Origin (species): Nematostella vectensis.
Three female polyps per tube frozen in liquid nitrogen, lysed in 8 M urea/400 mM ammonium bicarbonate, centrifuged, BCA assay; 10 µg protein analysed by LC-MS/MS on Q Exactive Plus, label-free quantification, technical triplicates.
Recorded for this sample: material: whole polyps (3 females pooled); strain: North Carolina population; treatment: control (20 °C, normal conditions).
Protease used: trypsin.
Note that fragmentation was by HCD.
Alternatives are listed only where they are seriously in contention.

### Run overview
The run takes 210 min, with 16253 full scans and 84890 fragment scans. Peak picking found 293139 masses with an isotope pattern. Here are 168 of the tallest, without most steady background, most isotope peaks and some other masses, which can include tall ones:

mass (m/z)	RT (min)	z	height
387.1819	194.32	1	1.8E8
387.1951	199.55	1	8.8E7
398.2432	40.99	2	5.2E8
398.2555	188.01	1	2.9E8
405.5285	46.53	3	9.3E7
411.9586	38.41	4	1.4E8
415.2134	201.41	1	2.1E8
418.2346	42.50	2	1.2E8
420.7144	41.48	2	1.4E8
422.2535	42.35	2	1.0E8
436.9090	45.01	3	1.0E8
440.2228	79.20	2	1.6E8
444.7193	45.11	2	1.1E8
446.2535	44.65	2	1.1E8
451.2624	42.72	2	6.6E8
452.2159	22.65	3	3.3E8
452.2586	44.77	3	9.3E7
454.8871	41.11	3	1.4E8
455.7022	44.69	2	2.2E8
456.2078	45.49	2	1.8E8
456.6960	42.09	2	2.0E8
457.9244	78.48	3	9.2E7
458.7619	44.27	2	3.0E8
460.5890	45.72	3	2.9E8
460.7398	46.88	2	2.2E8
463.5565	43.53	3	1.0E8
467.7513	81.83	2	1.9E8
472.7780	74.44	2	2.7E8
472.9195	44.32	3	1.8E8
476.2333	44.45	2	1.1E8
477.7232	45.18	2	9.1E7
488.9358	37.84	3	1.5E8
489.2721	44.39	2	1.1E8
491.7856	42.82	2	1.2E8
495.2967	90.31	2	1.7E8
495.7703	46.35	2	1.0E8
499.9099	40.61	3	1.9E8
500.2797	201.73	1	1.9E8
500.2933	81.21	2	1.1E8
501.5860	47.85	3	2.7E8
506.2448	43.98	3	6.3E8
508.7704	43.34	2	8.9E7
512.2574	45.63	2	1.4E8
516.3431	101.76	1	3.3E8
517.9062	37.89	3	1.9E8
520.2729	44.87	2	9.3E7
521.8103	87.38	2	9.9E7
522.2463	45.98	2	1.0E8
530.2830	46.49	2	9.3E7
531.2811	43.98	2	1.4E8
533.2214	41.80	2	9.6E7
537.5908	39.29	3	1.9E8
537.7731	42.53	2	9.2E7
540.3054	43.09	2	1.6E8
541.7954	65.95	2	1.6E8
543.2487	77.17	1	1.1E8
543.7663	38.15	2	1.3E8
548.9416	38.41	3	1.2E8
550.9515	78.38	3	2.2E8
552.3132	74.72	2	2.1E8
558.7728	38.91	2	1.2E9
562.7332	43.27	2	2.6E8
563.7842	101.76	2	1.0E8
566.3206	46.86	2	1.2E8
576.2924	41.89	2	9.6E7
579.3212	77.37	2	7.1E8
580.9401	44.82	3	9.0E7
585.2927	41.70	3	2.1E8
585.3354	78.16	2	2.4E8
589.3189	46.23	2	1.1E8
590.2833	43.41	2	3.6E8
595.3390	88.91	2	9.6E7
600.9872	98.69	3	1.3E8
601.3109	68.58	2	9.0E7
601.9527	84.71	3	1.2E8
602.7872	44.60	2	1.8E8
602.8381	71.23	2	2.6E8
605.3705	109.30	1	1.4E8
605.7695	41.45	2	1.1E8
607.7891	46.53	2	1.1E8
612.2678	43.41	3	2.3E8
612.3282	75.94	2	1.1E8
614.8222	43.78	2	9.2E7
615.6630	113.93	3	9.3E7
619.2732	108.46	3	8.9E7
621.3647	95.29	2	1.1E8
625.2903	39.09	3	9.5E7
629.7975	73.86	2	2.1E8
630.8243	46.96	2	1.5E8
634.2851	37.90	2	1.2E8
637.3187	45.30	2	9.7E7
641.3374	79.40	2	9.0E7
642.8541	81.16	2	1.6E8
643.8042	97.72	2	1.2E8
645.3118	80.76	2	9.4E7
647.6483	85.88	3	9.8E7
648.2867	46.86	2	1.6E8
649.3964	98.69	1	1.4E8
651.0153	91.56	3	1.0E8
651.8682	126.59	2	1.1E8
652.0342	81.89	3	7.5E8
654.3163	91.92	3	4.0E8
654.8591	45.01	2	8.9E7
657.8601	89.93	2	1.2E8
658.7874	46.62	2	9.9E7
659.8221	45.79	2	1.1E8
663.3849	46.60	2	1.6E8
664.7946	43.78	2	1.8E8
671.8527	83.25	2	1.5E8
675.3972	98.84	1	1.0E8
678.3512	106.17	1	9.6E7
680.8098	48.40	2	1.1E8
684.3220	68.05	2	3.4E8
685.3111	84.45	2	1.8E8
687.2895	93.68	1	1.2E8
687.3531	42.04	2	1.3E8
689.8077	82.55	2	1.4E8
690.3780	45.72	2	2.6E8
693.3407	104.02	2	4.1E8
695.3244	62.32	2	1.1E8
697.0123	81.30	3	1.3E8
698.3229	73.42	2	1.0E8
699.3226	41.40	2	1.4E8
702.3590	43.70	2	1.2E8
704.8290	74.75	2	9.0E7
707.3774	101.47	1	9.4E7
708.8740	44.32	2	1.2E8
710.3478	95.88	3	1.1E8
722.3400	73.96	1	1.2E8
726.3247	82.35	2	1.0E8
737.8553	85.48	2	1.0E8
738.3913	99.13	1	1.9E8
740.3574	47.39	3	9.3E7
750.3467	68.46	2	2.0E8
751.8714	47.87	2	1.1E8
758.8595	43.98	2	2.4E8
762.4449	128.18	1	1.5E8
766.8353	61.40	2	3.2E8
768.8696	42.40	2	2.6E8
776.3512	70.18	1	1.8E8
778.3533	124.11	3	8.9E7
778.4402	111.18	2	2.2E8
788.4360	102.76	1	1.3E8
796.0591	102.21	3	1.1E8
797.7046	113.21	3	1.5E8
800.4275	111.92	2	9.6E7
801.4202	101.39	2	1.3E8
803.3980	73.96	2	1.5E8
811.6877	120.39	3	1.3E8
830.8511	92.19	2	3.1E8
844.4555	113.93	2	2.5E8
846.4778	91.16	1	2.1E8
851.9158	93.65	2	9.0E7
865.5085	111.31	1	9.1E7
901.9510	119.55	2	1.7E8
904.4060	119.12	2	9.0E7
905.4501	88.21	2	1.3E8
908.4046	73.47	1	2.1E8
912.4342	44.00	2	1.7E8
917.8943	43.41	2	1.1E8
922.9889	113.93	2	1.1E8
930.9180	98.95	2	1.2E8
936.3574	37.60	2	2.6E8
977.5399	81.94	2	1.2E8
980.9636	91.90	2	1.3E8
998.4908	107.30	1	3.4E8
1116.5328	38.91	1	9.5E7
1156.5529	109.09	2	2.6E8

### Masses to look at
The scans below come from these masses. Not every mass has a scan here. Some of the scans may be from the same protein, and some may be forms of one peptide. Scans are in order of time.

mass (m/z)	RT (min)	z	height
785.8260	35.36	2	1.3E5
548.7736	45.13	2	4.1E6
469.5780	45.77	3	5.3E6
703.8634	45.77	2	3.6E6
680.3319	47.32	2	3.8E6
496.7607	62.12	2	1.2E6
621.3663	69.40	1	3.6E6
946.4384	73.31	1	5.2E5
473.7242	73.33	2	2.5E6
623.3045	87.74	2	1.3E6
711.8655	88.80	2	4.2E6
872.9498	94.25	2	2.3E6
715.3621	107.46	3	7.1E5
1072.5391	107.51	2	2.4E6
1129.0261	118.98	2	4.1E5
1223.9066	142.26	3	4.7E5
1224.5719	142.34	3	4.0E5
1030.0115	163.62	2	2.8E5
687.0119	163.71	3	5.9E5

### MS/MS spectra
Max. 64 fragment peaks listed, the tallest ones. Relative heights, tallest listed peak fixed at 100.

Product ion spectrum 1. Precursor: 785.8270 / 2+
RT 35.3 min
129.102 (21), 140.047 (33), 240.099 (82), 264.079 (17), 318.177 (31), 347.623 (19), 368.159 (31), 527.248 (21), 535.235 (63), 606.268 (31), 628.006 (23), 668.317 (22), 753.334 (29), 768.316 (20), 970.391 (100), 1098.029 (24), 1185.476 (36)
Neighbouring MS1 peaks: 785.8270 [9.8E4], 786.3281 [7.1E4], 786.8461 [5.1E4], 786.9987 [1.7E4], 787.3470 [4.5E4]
Interpreted peaks:
mz,ion
129.102,y1-H2O
240.099,b2-H2O
318.177,y4
368.159,b3-H2O
535.235,y6
606.268,y7
753.334,y8
970.391,y10
1185.476,y12
Leading candidate: EQQSQGC(+57.02)FAGC(+57.02)GGGK (probable, 90%)
Protein: Uncharacterized protein (NEMVEDRAFT_v1g78945, A7RES5)

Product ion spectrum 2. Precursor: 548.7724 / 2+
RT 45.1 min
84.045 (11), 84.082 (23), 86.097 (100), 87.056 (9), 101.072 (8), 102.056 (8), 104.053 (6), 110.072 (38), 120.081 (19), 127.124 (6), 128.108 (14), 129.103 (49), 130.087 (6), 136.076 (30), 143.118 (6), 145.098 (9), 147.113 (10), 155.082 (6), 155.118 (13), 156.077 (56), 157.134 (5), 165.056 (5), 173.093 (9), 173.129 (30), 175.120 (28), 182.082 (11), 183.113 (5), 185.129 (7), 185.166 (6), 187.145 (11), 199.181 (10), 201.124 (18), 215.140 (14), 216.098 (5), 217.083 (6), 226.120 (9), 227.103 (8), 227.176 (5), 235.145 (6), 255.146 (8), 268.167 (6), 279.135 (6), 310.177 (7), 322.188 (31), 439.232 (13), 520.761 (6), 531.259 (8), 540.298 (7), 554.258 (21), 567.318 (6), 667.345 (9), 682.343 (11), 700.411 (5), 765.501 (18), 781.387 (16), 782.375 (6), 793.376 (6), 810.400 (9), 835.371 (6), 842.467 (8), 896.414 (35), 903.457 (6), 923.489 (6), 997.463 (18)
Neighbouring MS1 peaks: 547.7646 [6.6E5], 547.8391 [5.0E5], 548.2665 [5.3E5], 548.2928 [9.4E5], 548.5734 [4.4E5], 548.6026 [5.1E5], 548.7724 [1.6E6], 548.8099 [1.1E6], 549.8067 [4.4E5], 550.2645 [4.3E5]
Interpreted peaks:
mz,ion
86.097,immonium L/I
87.056,immonium N
136.076,immonium Y
173.129,a2
175.120,y1
183.113,b2-H2O
201.124,b2
439.232,y3
554.258,y4
667.345,y5
781.387,y6
896.414,y7
997.463,y8
Leading candidate: VTDNLDTYR (secure, 99%)
Protein: Multifunctional fusion protein (NEMVEDRAFT_v1g186547, A7S7A5)

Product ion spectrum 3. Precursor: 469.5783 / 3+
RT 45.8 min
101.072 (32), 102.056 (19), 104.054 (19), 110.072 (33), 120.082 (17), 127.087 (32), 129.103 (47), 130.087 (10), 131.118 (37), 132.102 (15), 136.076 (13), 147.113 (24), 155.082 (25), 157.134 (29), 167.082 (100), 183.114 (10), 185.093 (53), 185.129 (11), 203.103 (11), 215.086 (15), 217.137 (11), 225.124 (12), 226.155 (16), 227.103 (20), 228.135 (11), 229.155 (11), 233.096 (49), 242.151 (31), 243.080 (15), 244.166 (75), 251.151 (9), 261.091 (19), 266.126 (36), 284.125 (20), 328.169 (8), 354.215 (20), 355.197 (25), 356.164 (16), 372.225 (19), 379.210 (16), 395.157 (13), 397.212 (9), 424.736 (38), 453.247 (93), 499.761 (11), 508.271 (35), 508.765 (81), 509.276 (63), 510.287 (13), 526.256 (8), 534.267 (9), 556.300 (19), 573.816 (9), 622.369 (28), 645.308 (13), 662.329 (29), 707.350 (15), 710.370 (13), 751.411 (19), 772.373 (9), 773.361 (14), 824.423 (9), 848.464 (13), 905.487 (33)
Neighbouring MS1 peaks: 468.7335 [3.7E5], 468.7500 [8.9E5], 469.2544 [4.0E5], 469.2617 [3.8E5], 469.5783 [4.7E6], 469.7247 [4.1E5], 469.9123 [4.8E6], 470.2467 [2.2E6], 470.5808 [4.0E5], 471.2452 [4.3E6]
Interpreted peaks:
mz,ion
101.072,immonium Q
102.056,a1
104.054,immonium M
110.072,immonium H
127.087,int. GP-CO
129.103,y1-H2O
130.087,y1-NH3
147.113,y1
155.082,int. GP
226.155,y2-H2O
227.103,int. PE
233.096,a2
242.151,int. LQ
243.080,b2-H2O
244.166,y2
251.151,int. LH
261.091,b2
266.126,int. HQ
284.125,int. GPE
354.215,y3-H2O
355.197,y3-NH3
356.164,b3-H2O
372.225,y3
379.210,int. LHQ
397.212,int. GPEL
424.736,y7^2
453.247,y8^2
508.271,y9-H2O^2
508.765,y9-NH3^2
573.816,y10^2
622.369,y5
751.411,y6
848.464,y7
905.487,y8
Leading candidate: EMLQGPELHQPK (secure, 99%)
Protein: Multifunctional fusion protein (NEMVEDRAFT_v1g186547, A7S7A5)

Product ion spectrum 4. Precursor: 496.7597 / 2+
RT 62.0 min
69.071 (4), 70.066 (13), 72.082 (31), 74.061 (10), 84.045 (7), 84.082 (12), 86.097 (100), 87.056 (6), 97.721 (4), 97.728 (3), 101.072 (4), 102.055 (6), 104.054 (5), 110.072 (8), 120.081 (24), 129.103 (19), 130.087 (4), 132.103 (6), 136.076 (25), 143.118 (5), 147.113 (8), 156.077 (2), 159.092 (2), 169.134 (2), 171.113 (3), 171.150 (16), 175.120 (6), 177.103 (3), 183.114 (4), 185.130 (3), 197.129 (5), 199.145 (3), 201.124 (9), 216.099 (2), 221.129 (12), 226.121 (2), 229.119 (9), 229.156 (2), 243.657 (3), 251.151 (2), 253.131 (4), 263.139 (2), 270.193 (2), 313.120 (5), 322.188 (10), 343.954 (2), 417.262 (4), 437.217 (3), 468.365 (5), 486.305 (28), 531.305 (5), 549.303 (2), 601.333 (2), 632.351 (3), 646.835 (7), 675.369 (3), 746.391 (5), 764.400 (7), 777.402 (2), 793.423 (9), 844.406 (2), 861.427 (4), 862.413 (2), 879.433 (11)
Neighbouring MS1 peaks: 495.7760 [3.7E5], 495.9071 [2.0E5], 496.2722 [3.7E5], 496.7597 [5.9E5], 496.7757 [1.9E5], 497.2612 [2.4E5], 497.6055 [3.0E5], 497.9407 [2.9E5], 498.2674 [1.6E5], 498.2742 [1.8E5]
Interpreted peaks:
mz,ion
70.066,immonium P
74.061,immonium T
86.097,immonium L/I
136.076,immonium Y
175.120,y1
201.124,a2
229.119,b2
243.657,y4^2
270.193,y2-H2O
486.305,y4
601.333,y5
746.391,y6-H2O
764.400,y6
879.433,y7
Leading candidate: IDYDPTIR (probable, 95%)
Protein: Uncharacterized protein (NEMVEDRAFT_v1g78945, A7RES5)

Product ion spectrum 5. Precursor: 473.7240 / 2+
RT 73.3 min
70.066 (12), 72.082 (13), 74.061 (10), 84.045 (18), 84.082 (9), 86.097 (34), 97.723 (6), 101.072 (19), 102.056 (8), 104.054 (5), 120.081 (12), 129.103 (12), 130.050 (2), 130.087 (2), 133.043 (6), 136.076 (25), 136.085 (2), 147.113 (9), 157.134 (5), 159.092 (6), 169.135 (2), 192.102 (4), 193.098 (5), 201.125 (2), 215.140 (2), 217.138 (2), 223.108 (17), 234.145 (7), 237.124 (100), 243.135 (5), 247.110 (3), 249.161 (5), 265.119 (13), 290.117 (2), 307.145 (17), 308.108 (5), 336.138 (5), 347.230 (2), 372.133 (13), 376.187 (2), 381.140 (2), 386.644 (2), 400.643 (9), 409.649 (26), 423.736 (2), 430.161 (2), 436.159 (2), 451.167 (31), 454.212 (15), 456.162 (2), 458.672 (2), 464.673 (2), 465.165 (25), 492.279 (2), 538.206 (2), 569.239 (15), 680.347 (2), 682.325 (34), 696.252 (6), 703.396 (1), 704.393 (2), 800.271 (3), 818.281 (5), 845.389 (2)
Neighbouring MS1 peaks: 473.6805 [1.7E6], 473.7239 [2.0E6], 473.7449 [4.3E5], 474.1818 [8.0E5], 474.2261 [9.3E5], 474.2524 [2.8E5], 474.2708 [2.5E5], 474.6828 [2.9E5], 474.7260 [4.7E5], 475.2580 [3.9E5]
Interpreted peaks:
mz,ion
74.061,a1
84.082,immonium K-NH3
86.097,immonium L/I
120.081,immonium F
129.103,y1-H2O
130.087,y1-NH3
133.043,immonium C(cam)
136.076,immonium Y
147.113,y1
237.124,a2
247.110,b2-H2O
265.119,b2
290.117,y2-NH3
307.145,y2
308.108,int. FC(+57.02)
376.187,int. LDF
454.212,y3
569.239,y4
682.325,y5
845.389,y6
Leading candidate: TYLDFC(+57.02)K (secure, 99%)
Protein: Multifunctional fusion protein (NEMVEDRAFT_v1g186547, A7S7A5)

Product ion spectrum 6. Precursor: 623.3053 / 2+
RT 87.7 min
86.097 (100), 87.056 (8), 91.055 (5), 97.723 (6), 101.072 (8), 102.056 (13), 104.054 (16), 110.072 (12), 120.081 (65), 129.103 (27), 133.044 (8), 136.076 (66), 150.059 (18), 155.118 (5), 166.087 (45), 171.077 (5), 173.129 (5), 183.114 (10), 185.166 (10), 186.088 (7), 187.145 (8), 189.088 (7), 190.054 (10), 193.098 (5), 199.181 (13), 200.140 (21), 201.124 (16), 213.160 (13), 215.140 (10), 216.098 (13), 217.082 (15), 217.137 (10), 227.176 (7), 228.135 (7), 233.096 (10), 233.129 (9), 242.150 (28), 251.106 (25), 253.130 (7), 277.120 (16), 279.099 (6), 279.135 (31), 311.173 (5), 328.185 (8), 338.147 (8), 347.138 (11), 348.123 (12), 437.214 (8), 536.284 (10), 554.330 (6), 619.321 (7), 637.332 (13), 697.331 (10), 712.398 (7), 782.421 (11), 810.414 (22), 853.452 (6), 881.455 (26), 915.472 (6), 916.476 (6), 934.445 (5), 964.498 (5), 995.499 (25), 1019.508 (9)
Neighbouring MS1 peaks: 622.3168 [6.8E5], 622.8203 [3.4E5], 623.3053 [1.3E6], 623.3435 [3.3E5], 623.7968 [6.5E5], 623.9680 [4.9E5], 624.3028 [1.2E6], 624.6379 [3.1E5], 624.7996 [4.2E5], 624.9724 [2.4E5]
Interpreted peaks:
mz,ion
86.097,immonium L/I
87.056,immonium N
102.056,immonium E
104.054,immonium M
120.081,immonium F
136.076,immonium Y
150.059,y1
186.088,int. AN
187.145,int. TI-CO
215.140,int. TI
216.098,int. NT
233.096,y2-H2O
251.106,y2
277.120,int. FE
347.138,y3-H2O
348.123,y3-NH3
697.331,b5
782.421,a6
810.414,b6
881.455,b7
995.499,b8
Leading candidate: YRFETIANTM (secure, 99%)
Protein: Multifunctional fusion protein (NEMVEDRAFT_v1g186547, A7S7A5)

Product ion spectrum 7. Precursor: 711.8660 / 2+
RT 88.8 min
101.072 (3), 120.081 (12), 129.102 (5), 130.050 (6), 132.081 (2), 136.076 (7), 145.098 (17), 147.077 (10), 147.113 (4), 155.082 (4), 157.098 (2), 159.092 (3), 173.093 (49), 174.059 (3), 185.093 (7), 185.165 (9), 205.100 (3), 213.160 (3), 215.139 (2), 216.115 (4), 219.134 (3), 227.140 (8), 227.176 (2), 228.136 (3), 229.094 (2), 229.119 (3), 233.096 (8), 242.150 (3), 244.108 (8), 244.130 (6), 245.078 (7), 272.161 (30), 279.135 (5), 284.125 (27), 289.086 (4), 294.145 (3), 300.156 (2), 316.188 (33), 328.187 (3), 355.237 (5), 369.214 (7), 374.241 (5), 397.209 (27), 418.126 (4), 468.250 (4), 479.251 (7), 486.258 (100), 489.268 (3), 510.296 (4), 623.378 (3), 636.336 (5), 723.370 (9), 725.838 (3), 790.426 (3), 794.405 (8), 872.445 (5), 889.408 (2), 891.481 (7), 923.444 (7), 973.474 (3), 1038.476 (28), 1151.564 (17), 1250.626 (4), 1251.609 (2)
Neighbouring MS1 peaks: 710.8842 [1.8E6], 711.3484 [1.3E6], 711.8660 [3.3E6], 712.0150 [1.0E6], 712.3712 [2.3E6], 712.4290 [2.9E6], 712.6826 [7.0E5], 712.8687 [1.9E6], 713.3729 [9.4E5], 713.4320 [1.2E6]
Interpreted peaks:
mz,ion
120.081,immonium F
129.102,y1-H2O
145.098,a2
147.113,y1
155.082,b2-H2O
173.093,b2
272.161,b3
328.187,int. VID
374.241,y3
489.268,y4
636.336,y5
723.370,y6
794.405,y7
923.444,y8
1038.476,y9
1151.564,y10
1250.626,y11
Leading candidate: TAVIDEASFDNIK (secure, 99%)
Protein: Multifunctional fusion protein (NEMVEDRAFT_v1g186547, A7S7A5)

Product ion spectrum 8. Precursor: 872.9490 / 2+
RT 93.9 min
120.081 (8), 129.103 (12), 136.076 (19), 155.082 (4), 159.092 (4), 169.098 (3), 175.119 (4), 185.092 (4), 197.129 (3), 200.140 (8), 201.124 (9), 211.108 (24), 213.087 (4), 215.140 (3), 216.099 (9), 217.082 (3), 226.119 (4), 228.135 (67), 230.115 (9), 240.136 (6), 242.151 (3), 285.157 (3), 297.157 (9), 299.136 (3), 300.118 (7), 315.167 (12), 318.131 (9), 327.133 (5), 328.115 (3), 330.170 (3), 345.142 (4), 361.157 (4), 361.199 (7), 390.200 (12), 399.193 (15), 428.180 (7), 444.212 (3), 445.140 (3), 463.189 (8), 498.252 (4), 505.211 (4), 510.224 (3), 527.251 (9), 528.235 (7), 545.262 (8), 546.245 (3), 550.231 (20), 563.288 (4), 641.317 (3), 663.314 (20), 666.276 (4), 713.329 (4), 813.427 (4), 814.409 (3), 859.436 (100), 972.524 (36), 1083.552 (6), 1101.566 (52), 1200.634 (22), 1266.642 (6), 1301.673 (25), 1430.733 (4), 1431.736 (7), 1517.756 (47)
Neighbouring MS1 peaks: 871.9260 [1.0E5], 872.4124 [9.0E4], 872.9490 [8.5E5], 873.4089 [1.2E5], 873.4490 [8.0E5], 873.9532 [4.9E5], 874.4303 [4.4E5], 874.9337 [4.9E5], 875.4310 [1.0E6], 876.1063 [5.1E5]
Interpreted peaks:
mz,ion
129.103,y1-H2O
197.129,int. PV
200.140,a2
201.124,int. TV
211.108,b2-NH3
216.099,int. QS
217.082,int. SE
228.135,b2
297.157,b3-H2O
300.118,int. SET-H2O
315.167,b3
318.131,int. SET
327.133,int. QSE-H2O
330.170,int. ETV
345.142,int. QSE
390.200,y4
444.212,b4
527.251,b5-H2O
528.235,b5-NH3
545.262,b5
550.231,y5
663.314,y6
814.409,y15-H2O^2
859.436,y8
972.524,y9
1083.552,y10-H2O
1101.566,y10
1200.634,y11
1301.673,y12
1430.733,y13
1431.736,y13 isotope
1517.756,y14
Leading candidate: VQSETVELPVLC(+57.02)GGEK (secure, 99%)
Protein: Multifunctional fusion protein (NEMVEDRAFT_v1g186547, A7S7A5)

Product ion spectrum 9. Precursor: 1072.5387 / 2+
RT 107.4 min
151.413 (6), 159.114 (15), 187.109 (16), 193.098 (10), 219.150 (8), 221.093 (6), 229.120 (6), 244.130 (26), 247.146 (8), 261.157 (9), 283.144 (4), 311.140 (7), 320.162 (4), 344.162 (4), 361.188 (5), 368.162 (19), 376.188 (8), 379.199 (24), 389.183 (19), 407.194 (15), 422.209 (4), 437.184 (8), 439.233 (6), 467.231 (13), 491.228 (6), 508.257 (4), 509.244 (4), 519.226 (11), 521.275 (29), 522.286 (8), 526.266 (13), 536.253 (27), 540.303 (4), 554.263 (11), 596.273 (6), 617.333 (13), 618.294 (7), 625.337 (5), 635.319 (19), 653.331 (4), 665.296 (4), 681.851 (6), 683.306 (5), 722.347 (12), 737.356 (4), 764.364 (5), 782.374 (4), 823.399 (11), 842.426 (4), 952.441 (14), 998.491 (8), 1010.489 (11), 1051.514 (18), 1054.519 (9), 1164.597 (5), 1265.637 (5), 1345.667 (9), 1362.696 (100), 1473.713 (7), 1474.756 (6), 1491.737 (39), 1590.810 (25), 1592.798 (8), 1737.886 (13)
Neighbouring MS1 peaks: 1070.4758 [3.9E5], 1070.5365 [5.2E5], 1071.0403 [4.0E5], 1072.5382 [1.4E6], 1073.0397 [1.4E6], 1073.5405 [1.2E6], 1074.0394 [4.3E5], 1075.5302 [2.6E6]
Interpreted peaks:
mz,ion
159.114,a2
187.109,b2
193.098,int. GY-CO
219.150,int. FV-CO
221.093,int. GY
229.120,int. VE
244.130,b3
247.146,int. FV
261.157,y2
283.144,int. YF-CO
311.140,int. YF
320.162,int. VGY
368.162,int. GYF
376.188,int. FVE
379.199,a4
389.183,b4-H2O
407.194,b4
467.231,int. VGYF
521.275,y4
526.266,a5
536.253,b5-H2O
540.303,int. PTIVE
554.263,b5
618.294,y5-NH3
625.337,a6
635.319,y5
653.331,b6
681.851,y12^2
722.347,y6
764.364,b7-H2O
782.374,b7
823.399,y7
952.441,y8
1051.514,y9
1164.597,y10
1265.637,y11
1345.667,y12-NH3
1362.696,y12
1473.713,y13-H2O
1491.737,y13
1590.810,y14
1737.886,y15
Leading candidate: SVGYFVEPTIVETSNPYNK (secure, 99%)
Protein: Multifunctional fusion protein (NEMVEDRAFT_v1g186547, A7S7A5)

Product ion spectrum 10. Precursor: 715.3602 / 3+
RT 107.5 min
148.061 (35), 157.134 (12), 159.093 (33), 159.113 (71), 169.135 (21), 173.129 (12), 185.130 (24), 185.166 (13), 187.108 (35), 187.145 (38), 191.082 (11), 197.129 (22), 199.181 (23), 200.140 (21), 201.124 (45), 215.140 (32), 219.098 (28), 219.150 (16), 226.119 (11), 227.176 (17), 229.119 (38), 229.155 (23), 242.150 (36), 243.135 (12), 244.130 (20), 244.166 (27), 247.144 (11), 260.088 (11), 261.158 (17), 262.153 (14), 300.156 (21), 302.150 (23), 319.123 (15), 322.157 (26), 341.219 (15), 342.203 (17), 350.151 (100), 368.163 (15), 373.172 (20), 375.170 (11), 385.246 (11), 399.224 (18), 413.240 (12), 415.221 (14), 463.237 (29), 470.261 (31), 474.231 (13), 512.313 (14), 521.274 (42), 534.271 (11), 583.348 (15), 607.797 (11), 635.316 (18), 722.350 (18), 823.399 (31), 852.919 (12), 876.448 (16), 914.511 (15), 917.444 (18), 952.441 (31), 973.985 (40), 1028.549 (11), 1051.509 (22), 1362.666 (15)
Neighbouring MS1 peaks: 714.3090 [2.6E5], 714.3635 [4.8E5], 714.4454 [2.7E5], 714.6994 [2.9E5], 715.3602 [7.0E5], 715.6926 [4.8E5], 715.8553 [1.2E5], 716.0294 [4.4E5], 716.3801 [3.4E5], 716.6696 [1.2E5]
Same neutral mass as scan 9, at another charge and at about the same time. The peaks in common include scan 9's b3, y2, y4, y5, y6, y7, y8 and y9.
Interpreted peaks:
mz,ion
159.113,a2
187.108,b2
226.119,b3-H2O
244.130,b3
261.158,y2
342.203,int. IVE
368.163,int. GYF
375.170,int. NPY
521.274,y4
635.316,y5
722.350,y6
823.399,y7
952.441,y8
1051.509,y9
Leading candidate: SVGYFVEPTIVETSNPYNK (secure, 99%)
Protein: Multifunctional fusion protein (NEMVEDRAFT_v1g186547, A7S7A5)

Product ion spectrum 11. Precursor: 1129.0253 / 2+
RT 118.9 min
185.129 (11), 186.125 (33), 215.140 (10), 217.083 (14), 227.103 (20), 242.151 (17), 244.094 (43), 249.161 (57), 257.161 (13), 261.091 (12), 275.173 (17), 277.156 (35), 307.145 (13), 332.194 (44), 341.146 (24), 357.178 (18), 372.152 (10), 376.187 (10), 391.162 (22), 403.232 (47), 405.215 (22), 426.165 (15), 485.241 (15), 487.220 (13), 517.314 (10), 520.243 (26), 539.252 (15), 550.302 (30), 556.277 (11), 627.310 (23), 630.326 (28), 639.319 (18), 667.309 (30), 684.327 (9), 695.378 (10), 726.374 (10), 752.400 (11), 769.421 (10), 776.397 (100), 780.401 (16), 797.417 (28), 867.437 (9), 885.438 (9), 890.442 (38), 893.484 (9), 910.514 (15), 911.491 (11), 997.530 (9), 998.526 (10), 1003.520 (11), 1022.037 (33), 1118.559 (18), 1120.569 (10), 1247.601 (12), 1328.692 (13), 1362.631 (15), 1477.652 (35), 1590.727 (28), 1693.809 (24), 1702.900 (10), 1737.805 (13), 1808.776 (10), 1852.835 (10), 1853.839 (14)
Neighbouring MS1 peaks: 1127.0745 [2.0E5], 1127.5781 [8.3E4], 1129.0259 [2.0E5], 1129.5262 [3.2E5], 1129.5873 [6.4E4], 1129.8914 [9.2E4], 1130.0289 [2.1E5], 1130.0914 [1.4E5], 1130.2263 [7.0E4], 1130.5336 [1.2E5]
Interpreted peaks:
mz,ion
186.125,int. GK
227.103,int. PE
242.151,int. IQ
244.094,int. QD
249.161,a2
257.161,y2-H2O
275.173,y2
277.156,b2
332.194,y3
341.146,int. NPE
357.178,int. IQD
376.187,int. DFL
391.162,int. QDF
403.232,y4
405.215,b3
520.243,b4
550.302,y5
630.326,int. PEFAGK
639.319,a5
667.309,b5
752.400,a6
776.397,y7
780.401,b6
890.442,y8
1003.520,y9
1118.559,y10
1247.601,y11
1362.631,y12
1477.652,y13
1590.727,y14
1737.805,y15
1852.835,y16
1853.839,y16 isotope
Leading candidate: YIQDFLDDEDINPEFAGKQ (secure, 99%)
Protein: Uncharacterized protein (NEMVEDRAFT_v1g248306, A7T065)

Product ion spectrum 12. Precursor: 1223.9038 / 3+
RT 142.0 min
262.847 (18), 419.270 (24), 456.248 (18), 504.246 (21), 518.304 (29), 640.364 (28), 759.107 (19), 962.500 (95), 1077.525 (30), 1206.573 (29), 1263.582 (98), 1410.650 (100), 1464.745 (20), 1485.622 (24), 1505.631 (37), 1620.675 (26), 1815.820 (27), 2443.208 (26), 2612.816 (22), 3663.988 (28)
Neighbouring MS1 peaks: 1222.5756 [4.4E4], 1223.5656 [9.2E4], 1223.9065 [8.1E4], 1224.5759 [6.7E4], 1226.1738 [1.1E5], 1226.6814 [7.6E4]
Interpreted peaks:
mz,ion
504.246,y4
962.500,y8
1077.525,y9
1206.573,y10
1263.582,y11
1410.650,y12
Leading candidate: YKEMMDVVDNTNEFSLTGAIFGEDPTFIEEAR selected as M+1 (outside chance, 25%); alternatively YKEMMDVVDNTN(+0.98)EFSLTGAIFGEDPTFIEEAR (outside chance, 15%); alternatively YKEMMDVVDN(+0.98)TNEFSLTGAIFGEDPTFIEEAR (outside chance, 15%); alternatively something else (uncertain, 45%)
Either deamidation, or the instrument picked a heavier isotope.
Protein: Multifunctional fusion protein (NEMVEDRAFT_v1g186547, A7S7A5), if the peptide is right

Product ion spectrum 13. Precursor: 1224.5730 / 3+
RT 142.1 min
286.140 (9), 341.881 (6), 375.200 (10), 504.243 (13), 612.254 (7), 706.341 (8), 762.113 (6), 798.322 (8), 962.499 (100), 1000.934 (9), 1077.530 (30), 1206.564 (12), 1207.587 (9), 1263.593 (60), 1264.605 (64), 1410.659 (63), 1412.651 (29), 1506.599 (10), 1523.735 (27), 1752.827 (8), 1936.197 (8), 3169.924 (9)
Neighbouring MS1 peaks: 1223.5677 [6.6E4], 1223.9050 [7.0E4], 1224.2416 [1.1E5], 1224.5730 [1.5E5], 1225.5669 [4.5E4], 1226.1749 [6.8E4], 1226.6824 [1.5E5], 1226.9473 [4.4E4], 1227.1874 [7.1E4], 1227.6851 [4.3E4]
Interpreted peaks:
mz,ion
375.200,y3
504.243,y4
798.322,b6
962.499,y8
1000.934,b17-NH3^2
1077.530,y9
1206.564,y10
1263.593,y11
1264.605,y11 isotope
1410.659,y12
1523.735,y13
1752.827,y16
Leading candidate: YKEMMDVVDNTNEFSLTGAIFGEDPTFIEEAR selected as M+3 (uncertain, 45%); alternatively YKEMMDVVDNTN(+0.98)EFSLTGAIFGEDPTFIEEAR selected as M+2 (outside chance, 20%); alternatively YKEMMDVVDN(+0.98)TNEFSLTGAIFGEDPTFIEEAR selected as M+2 (outside chance, 20%)
Either deamidation, or the instrument picked a heavier isotope.
Protein: Multifunctional fusion protein (NEMVEDRAFT_v1g186547, A7S7A5)

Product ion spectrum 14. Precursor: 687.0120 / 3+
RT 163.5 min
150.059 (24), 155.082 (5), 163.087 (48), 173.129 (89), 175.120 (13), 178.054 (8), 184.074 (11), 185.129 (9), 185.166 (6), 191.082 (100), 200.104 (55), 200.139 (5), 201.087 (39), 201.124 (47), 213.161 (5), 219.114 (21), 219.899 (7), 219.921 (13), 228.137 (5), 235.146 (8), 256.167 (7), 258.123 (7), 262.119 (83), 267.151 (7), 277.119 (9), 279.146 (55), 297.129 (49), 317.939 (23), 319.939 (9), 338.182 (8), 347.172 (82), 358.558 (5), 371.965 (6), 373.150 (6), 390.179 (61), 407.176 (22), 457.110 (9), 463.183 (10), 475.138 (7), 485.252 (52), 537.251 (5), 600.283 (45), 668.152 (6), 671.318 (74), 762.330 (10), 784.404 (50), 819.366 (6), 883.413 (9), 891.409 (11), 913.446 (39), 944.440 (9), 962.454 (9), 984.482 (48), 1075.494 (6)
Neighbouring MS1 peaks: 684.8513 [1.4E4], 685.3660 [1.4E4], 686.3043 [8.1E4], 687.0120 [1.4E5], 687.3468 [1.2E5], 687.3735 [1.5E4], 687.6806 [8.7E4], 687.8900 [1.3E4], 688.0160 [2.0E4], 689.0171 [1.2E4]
Interpreted peaks:
mz,ion
173.129,a2
175.120,y1
201.124,b2
256.167,int. AIA
338.182,y2
463.183,int. FEAD
485.252,y3
600.283,y4
671.318,y5
784.404,y6
891.409,b8
913.446,y7
944.440,b9-H2O
962.454,b9
984.482,y8
Leading candidate: TVFEADIDAIAELADFYR (secure, 99%)
Protein: Multifunctional fusion protein (NEMVEDRAFT_v1g186547, A7S7A5)

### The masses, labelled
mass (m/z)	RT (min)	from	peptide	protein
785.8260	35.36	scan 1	EQQSQGC(+57.02)FAGC(+57.02)GGGK	Uncharacterized protein (A7RES5)
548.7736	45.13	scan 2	VTDNLDTYR	Multifunctional fusion protein (A7S7A5)
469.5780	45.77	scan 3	EMLQGPELHQPK	Multifunctional fusion protein (A7S7A5)
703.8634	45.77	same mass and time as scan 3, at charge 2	EMLQGPELHQPK	Multifunctional fusion protein (A7S7A5)
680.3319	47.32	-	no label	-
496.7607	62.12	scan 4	IDYDPTIR	Uncharacterized protein (A7RES5)
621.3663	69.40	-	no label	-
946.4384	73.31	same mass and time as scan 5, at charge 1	TYLDFC(+57.02)K	Multifunctional fusion protein (A7S7A5)
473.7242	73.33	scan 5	TYLDFC(+57.02)K	Multifunctional fusion protein (A7S7A5)
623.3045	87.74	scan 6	YRFETIANTM	Multifunctional fusion protein (A7S7A5)
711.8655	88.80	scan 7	TAVIDEASFDNIK	Multifunctional fusion protein (A7S7A5)
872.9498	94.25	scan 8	VQSETVELPVLC(+57.02)GGEK	Multifunctional fusion protein (A7S7A5)
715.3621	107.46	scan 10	SVGYFVEPTIVETSNPYNK	Multifunctional fusion protein (A7S7A5)
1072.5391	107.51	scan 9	SVGYFVEPTIVETSNPYNK	Multifunctional fusion protein (A7S7A5)
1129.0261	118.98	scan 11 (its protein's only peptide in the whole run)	YIQDFLDDEDINPEFAGKQ	Uncharacterized protein (A7T065) (rests on one peptide)
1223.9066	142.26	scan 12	YKEMMDVVDNTNEFSLTGAIFGEDPTFIEEAR selected as M+1 (only a guess)	Multifunctional fusion protein (A7S7A5), if the peptide is right
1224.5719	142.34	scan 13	YKEMMDVVDNTNEFSLTGAIFGEDPTFIEEAR selected as M+3 (uncertain)	Multifunctional fusion protein (A7S7A5)
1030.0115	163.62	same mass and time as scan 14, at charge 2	TVFEADIDAIAELADFYR	Multifunctional fusion protein (A7S7A5)
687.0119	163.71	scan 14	TVFEADIDAIAELADFYR	Multifunctional fusion protein (A7S7A5)

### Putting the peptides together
- Scans 1 and 4: 2 peptides of Uncharacterized protein (NEMVEDRAFT_v1g78945, A7RES5). These scans cover residues 244-258 and 371-378 of its 476 residues.
- Scans 2, 3, 5, 6, 7, 8, 9, 10, 13 and 14: 9 peptides of Multifunctional fusion protein (NEMVEDRAFT_v1g186547, A7S7A5). These scans cover residues 46-61, 128-137, 143-160, 168-179, 288-296, 379-398, 414-432 and 453-484 of its 553 residues. Scan 12 may belong here too.